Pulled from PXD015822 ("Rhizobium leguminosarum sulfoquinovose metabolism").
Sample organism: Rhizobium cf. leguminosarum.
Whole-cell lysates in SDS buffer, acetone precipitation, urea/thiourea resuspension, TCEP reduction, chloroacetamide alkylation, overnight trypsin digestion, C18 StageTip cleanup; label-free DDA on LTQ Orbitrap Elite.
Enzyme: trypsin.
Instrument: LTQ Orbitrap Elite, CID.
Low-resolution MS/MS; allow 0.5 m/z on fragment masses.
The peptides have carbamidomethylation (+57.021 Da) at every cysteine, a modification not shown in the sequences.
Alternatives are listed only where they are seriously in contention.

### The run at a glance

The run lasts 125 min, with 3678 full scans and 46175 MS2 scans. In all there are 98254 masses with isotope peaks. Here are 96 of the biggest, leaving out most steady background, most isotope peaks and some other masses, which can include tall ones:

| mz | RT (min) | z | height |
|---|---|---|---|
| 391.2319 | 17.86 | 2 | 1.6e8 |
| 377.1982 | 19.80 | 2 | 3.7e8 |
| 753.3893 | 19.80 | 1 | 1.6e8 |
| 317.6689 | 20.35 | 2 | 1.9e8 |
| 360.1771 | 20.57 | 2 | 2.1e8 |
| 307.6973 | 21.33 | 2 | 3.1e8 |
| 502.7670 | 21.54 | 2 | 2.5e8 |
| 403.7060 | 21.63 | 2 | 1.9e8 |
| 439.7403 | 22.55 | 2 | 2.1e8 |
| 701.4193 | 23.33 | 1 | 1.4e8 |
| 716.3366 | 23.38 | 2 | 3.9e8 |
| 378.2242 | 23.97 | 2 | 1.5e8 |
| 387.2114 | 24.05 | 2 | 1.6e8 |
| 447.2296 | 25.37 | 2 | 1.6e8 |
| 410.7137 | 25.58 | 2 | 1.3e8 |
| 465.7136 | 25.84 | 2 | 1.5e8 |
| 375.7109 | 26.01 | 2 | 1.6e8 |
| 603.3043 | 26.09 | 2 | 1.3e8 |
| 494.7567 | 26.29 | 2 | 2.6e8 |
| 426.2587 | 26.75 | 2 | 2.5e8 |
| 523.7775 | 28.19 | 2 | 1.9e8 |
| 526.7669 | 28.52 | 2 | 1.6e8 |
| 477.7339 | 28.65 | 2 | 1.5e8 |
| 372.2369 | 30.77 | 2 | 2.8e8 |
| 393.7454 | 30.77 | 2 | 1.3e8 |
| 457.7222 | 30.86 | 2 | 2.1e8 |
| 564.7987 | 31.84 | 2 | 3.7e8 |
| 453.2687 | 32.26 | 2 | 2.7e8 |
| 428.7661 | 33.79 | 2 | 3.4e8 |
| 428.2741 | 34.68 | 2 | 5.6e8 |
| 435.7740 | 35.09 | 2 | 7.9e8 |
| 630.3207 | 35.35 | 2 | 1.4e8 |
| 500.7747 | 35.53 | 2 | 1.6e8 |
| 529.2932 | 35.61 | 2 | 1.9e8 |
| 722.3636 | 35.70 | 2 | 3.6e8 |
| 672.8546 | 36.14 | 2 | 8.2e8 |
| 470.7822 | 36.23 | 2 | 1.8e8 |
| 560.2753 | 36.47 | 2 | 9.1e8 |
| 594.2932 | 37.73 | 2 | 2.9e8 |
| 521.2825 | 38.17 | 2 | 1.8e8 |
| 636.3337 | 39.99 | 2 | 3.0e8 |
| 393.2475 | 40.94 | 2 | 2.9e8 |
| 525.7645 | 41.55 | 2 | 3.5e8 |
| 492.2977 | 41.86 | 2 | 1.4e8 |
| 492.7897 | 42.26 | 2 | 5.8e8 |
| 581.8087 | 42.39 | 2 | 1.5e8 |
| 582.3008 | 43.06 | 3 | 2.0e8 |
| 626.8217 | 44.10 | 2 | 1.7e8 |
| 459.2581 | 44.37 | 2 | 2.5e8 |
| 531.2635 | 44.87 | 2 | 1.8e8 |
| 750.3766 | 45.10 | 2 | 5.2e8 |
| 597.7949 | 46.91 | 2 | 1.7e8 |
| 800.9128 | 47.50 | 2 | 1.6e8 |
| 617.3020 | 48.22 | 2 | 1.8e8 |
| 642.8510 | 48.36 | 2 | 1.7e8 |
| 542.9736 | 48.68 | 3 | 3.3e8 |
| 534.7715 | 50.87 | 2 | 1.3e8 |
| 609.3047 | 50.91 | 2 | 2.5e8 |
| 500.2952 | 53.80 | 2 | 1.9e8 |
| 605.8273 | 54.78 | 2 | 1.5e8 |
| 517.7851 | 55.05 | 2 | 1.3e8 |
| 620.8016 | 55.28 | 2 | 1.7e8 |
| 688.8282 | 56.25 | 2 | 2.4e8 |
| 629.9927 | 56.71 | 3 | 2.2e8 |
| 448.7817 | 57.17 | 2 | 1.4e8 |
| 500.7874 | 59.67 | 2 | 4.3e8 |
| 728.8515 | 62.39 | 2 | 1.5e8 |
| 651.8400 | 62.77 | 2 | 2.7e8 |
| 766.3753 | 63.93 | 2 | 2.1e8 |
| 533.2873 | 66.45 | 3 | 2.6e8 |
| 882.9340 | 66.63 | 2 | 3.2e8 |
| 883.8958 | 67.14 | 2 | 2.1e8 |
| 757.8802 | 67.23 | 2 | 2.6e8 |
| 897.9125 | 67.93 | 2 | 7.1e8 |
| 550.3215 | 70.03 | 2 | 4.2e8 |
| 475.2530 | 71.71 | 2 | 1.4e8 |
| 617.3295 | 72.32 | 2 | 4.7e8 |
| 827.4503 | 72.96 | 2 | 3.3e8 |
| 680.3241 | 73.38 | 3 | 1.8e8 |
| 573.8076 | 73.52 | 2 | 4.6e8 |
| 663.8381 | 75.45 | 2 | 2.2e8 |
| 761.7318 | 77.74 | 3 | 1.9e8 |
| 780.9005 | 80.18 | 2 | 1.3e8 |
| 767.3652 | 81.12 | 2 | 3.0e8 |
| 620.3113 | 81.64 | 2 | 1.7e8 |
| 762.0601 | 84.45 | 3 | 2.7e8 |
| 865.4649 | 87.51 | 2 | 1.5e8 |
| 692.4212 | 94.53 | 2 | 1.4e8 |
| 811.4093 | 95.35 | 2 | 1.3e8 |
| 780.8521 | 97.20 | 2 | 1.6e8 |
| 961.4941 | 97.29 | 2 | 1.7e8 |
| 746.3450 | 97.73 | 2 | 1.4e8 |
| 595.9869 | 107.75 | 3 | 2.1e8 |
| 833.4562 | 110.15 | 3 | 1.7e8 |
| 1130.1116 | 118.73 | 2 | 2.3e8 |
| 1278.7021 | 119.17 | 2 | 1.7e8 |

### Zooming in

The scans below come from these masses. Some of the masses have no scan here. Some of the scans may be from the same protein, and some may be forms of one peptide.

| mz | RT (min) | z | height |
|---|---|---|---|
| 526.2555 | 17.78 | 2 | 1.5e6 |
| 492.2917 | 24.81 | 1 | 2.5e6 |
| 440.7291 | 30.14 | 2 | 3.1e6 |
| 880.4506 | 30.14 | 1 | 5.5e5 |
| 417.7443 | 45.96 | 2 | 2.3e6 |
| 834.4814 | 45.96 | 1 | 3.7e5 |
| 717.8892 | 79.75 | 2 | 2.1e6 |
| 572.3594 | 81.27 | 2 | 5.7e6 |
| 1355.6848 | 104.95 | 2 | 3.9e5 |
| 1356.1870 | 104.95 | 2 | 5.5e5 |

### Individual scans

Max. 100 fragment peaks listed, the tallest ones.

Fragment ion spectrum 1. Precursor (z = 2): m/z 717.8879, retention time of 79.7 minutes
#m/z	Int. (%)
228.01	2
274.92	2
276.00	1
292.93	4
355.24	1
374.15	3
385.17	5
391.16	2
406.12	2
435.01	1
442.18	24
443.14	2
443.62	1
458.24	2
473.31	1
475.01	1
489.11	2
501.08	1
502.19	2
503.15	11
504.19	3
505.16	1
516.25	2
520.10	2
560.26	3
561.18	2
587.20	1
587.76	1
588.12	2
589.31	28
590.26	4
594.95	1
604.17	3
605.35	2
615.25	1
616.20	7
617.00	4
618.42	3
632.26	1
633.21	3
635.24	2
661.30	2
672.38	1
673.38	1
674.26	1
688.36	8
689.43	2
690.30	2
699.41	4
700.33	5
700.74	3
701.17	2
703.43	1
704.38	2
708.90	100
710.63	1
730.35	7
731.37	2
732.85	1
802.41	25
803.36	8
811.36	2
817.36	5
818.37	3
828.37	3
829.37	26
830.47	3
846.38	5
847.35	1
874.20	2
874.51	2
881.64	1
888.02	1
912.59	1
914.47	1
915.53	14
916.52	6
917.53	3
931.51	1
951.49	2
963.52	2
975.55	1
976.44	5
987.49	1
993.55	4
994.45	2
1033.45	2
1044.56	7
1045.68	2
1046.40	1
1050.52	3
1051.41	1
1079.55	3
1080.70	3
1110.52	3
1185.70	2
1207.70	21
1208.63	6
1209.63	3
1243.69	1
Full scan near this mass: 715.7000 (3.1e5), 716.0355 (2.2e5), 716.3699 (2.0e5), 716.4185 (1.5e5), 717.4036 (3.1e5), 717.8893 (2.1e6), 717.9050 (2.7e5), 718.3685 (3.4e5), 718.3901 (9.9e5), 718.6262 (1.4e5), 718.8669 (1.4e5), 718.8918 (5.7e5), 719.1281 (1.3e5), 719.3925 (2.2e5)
Rank 1: QVYEINVFGPIR [99%]
Fragment annotation:
374.15 → b3-NH3
385.17 → y3
442.18 → y4
443.14 → y4 iso1
502.19 → b4-H2O
503.15 → b4-NH3
504.19 → b4-NH3 iso1
520.10 → b4
589.31 → y5
590.26 → y5 iso1
616.20 → b5-NH3
633.21 → b5
688.36 → y6
689.43 → y6 iso1
708.90 → parent-H2O^2
730.35 → b6-NH3
731.37 → b6-NH3 iso1
802.41 → y7
803.36 → y7 iso1
828.37 → b7-H2O
829.37 → b7-NH3
830.47 → b7-NH3 iso1
846.38 → b7
847.35 → b7 iso1
915.53 → y8
916.52 → y8 iso1
976.44 → b8-NH3
993.55 → b8
994.45 → b8 iso1
1033.45 → b9-NH3
1044.56 → y9
1045.68 → y9 iso1
1050.52 → b9
1051.41 → b9 iso1
1207.70 → y10
1208.63 → y10 iso1

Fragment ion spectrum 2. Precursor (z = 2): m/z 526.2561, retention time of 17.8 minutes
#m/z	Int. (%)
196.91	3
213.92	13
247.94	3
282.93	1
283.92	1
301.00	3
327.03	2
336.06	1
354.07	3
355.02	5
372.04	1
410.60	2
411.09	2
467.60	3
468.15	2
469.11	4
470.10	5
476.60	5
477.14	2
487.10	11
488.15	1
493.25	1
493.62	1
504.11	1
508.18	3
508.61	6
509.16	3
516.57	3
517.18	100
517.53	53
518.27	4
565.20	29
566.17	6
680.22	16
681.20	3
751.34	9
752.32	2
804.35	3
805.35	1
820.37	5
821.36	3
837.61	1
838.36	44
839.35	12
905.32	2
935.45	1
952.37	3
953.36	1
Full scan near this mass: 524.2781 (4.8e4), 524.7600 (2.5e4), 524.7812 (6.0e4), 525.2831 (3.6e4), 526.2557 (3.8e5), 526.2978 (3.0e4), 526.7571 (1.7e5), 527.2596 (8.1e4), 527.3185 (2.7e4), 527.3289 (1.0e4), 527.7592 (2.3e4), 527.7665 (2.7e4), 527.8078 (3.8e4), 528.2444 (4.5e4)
Rank 1: VNSADPGYTK [99%]
Fragment annotation:
196.91 → b2-NH3
213.92 → b2
247.94 → y2
301.00 → b3
354.07 → b4-H2O
355.02 → b4-NH3
468.15 → y4
469.11 → b5-H2O
470.10 → b5-NH3
476.60 → y9^2
487.10 → b5
488.15 → b5 iso1
517.18 → parent-H2O^2
565.20 → y5
680.22 → y6
681.20 → y6 iso1
751.34 → y7
752.32 → y7 iso1
804.35 → b8
805.35 → b8 iso1
820.37 → y8-H2O
838.36 → y8
839.35 → y8 iso1
905.32 → b9
952.37 → y9
953.36 → y9 iso1

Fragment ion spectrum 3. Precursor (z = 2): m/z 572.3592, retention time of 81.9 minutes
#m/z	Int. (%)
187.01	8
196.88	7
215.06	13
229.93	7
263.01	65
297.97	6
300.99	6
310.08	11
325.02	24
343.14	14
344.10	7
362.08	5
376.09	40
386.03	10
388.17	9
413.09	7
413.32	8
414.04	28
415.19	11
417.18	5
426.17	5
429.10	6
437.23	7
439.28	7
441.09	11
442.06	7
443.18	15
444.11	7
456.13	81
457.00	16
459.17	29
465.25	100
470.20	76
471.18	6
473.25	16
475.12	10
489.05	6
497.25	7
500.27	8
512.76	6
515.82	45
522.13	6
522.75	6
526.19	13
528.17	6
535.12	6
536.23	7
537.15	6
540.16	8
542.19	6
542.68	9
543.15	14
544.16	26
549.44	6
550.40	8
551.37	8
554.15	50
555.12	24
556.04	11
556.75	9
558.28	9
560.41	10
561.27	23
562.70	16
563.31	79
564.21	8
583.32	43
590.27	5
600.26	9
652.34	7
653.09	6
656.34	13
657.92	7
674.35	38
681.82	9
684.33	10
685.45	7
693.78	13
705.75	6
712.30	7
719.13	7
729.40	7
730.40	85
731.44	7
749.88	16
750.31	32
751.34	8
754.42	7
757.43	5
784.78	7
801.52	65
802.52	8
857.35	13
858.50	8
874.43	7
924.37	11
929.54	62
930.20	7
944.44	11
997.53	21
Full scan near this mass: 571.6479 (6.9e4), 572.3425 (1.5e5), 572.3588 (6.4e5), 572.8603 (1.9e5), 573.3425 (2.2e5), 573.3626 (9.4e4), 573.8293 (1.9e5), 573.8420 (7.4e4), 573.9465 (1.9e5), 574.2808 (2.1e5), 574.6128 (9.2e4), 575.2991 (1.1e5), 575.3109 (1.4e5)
Rank 1: ITQAFLPLLK [99%]
Fragment annotation:
187.01 → a2
215.06 → b2
325.02 → b3-H2O
343.14 → b3
414.04 → b4
465.25 → y8^2
470.20 → y4
471.18 → y4 iso1
515.82 → y9^2
543.15 → b5-H2O
544.16 → b5-NH3
561.27 → b5
563.31 → parent-H2O^2
583.32 → y5
656.34 → b6-H2O
674.35 → b6
730.40 → y6
731.44 → y6 iso1
754.42 → b7-NH3
801.52 → y7
802.52 → y7 iso1
929.54 → y8
997.53 → b9

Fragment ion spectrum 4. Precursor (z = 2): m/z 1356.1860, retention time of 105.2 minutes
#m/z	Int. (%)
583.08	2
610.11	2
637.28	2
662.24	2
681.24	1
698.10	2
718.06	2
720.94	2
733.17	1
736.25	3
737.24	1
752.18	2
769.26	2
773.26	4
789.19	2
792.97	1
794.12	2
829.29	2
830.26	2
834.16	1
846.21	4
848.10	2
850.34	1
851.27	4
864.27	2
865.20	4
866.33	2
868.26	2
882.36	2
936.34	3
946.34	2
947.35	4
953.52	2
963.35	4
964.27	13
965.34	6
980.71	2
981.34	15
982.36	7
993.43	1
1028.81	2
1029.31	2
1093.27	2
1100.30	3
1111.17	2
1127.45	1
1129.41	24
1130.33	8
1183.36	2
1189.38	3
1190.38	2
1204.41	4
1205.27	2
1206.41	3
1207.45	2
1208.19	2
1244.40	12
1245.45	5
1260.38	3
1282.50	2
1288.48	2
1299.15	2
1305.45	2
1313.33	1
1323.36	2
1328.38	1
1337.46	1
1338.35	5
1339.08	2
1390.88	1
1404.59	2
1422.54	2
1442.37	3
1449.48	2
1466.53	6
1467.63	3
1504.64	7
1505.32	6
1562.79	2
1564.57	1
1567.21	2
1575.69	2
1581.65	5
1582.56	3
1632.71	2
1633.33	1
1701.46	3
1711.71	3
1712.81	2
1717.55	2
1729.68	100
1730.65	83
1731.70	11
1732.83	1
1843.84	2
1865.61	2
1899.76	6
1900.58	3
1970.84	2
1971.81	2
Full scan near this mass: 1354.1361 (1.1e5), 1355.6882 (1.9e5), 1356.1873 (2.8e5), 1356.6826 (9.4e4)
Rank 1: LDALVNNAGIPGAFIDPADQTVDDIR selected as M+1 [98%]
Fragment annotation:
846.21 → y7
851.27 → b9-NH3
865.20 → y16^2
963.35 → b10-H2O
964.27 → b10-NH3
965.34 → b10-NH3 iso1
981.34 → b10
982.36 → b10 iso1
1129.41 → y10
1130.33 → y10 iso1
1189.38 → b13-NH3
1190.38 → b13-NH3 iso1
1206.41 → b13
1207.45 → b13 iso1
1244.40 → y11
1245.45 → y11 iso1
1466.53 → b15
1467.63 → b15 iso1
1504.64 → y13
1575.69 → y14
1581.65 → b16
1582.56 → b16 iso1
1711.71 → y16-H2O
1712.81 → y16-H2O iso1
1729.68 → y16
1730.65 → y16 iso1
1899.76 → y18
1900.58 → y18 iso1

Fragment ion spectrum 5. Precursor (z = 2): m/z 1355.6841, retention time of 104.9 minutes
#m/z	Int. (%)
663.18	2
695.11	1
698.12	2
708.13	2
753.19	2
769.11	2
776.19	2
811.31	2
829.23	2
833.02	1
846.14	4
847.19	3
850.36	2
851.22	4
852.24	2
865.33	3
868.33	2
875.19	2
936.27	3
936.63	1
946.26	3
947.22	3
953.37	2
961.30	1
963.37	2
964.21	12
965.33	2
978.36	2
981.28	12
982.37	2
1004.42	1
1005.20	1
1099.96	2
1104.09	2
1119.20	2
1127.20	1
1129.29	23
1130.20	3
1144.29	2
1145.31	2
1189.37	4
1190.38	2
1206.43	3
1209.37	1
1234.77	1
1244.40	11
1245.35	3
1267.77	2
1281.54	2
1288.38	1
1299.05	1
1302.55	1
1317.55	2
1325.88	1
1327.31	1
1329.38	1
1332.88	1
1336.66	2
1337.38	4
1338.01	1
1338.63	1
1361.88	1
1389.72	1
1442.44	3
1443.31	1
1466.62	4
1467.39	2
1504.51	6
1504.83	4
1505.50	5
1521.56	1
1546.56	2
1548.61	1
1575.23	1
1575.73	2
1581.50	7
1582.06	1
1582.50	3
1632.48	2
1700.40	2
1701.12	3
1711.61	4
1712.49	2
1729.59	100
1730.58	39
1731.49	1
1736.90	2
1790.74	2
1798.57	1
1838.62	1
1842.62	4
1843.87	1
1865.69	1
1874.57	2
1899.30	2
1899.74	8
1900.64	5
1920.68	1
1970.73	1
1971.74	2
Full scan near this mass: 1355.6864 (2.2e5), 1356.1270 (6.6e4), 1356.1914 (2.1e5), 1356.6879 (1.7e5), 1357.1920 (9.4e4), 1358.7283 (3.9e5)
Rank 1: LDALVNNAGIPGAFIDPADQTVDDIR [99%]
Fragment annotation:
829.23 → y7-NH3
846.14 → y7
851.22 → b9-NH3
852.24 → b9-NH3 iso1
865.33 → y16^2
964.21 → b10-NH3
965.33 → b10-NH3 iso1
981.28 → b10
982.37 → b10 iso1
1099.96 → y21^2
1129.29 → y10
1130.20 → y10 iso1
1189.37 → b13-NH3
1190.38 → b13-NH3 iso1
1206.43 → b13
1244.40 → y11
1245.35 → y11 iso1
1466.62 → b15
1504.51 → y13
1581.50 → b16
1711.61 → y16-H2O
1712.49 → y16-H2O iso1
1729.59 → y16
1730.58 → y16 iso1
1842.62 → y17
1899.74 → y18
1900.64 → y18 iso1

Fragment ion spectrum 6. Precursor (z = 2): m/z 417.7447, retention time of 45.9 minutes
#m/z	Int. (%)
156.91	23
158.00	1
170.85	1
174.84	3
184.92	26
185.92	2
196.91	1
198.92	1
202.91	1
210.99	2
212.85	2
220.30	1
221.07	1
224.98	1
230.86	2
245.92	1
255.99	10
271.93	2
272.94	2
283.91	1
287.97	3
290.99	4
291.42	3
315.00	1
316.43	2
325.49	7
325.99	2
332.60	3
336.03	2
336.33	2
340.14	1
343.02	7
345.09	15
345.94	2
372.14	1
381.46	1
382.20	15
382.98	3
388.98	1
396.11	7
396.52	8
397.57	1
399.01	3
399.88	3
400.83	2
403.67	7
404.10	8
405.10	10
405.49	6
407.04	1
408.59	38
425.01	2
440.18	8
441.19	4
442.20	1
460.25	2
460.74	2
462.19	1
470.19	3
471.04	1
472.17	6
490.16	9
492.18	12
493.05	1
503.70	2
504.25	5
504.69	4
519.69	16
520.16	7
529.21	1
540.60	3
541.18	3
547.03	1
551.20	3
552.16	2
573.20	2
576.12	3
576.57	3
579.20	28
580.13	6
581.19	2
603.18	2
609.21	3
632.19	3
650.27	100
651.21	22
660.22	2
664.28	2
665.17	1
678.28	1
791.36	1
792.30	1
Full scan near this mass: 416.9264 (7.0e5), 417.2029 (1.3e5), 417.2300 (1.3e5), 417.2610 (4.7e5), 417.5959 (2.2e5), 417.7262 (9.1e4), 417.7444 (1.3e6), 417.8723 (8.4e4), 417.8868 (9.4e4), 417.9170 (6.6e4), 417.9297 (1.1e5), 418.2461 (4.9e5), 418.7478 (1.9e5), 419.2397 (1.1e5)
Rank 1: ALASFGIR [99%]
Fragment annotation:
156.91 → y1-H2O or a2
184.92 → b2
255.99 → b3
343.02 → b4
345.09 → y3
382.20 → y7^2
408.59 → parent-H2O^2
472.17 → b5-H2O
490.16 → b5
492.18 → y4
493.05 → y4 iso1
579.20 → y5
580.13 → y5 iso1
650.27 → y6
651.21 → y6 iso1
660.22 → b7

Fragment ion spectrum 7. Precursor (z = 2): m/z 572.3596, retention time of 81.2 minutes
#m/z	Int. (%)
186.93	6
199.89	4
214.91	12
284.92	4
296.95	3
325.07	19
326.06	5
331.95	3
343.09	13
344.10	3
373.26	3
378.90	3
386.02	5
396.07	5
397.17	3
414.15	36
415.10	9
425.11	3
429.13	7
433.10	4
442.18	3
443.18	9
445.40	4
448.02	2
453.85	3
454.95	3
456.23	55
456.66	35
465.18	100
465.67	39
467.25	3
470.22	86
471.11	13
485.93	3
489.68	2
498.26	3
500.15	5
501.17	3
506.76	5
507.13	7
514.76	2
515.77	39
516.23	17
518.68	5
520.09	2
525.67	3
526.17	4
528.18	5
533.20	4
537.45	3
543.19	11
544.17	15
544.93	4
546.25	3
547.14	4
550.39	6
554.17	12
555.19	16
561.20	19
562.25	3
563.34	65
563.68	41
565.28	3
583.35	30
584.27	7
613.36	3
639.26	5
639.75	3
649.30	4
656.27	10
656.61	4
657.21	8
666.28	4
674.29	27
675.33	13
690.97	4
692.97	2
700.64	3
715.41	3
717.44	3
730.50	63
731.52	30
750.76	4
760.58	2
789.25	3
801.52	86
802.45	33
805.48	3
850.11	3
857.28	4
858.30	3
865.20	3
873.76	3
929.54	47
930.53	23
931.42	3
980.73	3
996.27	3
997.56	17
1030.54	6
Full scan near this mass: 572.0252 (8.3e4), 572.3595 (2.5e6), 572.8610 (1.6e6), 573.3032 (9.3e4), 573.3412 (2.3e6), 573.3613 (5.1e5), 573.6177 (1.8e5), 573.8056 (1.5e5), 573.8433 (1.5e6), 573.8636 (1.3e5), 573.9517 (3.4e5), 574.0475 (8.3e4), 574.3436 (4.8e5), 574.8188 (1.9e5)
Same precursor as scan 3. Recurring here: scan 3's b9, y4, y5, y6, y7, y8, y8^2 and y9^2.
Rank 1: ITQAFLPLLK [99%]
Fragment annotation:
325.07 → b3-H2O
343.09 → b3
373.26 → y3
396.07 → b4-H2O
414.15 → b4
415.10 → b4 iso1
465.18 → y8^2
470.22 → y4
471.11 → y4 iso1
515.77 → y9^2
543.19 → b5-H2O
544.17 → b5-NH3
561.20 → b5
562.25 → b5 iso1
563.34 → parent-H2O^2
583.35 → y5
584.27 → y5 iso1
656.27 → b6-H2O
674.29 → b6
675.33 → b6 iso1
730.50 → y6
731.52 → y6 iso1
801.52 → y7
802.45 → y7 iso1
929.54 → y8
930.53 → y8 iso1
997.56 → b9
1030.54 → y9

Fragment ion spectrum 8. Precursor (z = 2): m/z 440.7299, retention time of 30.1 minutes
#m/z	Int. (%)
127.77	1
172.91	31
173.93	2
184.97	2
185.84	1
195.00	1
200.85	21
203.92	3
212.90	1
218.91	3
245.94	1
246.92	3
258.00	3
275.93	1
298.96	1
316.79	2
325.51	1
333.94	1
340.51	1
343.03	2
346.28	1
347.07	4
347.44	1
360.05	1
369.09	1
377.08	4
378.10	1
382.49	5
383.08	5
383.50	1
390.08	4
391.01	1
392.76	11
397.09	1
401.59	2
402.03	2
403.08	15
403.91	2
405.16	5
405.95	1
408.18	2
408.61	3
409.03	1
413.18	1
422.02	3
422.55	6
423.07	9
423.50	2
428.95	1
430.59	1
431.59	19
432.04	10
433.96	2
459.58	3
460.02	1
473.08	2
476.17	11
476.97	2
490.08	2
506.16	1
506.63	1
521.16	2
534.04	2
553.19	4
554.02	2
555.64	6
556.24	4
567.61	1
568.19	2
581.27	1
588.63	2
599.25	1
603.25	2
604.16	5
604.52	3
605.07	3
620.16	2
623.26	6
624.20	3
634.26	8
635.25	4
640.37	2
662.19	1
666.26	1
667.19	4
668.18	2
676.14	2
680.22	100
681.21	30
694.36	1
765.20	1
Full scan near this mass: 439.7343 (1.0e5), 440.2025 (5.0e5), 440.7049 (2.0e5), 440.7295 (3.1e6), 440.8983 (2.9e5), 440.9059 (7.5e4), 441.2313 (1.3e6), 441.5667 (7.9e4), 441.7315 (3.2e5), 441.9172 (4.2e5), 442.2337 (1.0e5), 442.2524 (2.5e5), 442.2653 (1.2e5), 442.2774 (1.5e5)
Rank 1: SIGFETAR [98%]
Fragment annotation:
172.91 → a2
200.85 → b2
258.00 → b3
347.07 → y3
405.16 → b4
431.59 → parent-H2O^2
476.17 → y4
476.97 → y4 iso1
623.26 → y5
624.20 → y5 iso1
635.25 → b6
680.22 → y6
681.21 → y6 iso1

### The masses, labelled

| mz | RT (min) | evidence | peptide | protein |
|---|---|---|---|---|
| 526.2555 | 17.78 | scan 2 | VNSADPGYTK | SDR family oxidoreductase (A0A179BM49) |
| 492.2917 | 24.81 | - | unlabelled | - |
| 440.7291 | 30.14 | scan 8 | SIGFETAR | SDR family oxidoreductase (A0A179BM49) |
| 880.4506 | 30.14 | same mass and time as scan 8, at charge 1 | SIGFETAR | SDR family oxidoreductase (A0A179BM49) |
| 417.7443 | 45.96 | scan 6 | ALASFGIR | SDR family oxidoreductase (A0A179BM49) |
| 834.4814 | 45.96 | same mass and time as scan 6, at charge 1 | ALASFGIR | SDR family oxidoreductase (A0A179BM49) |
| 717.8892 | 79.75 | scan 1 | QVYEINVFGPIR | SDR family oxidoreductase (A0A179BM49) |
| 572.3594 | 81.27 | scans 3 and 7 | ITQAFLPLLK | SDR family oxidoreductase (A0A179BM49) |
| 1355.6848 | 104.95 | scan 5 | LDALVNNAGIPGAFIDPADQTVDDIR | SDR family oxidoreductase (A0A179BM49) |
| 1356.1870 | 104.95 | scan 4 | LDALVNNAGIPGAFIDPADQTVDDIR selected as M+1 | SDR family oxidoreductase (A0A179BM49) |

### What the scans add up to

- Scans 1, 2, 3, 4, 5, 6, 7 and 8: 6 peptides of SDR family oxidoreductase (A4U53_03805, A0A179BM49, Rhizobium leguminosarum). These scans cover residues 13-20, 80-127 and 179-196 of its 238 residues.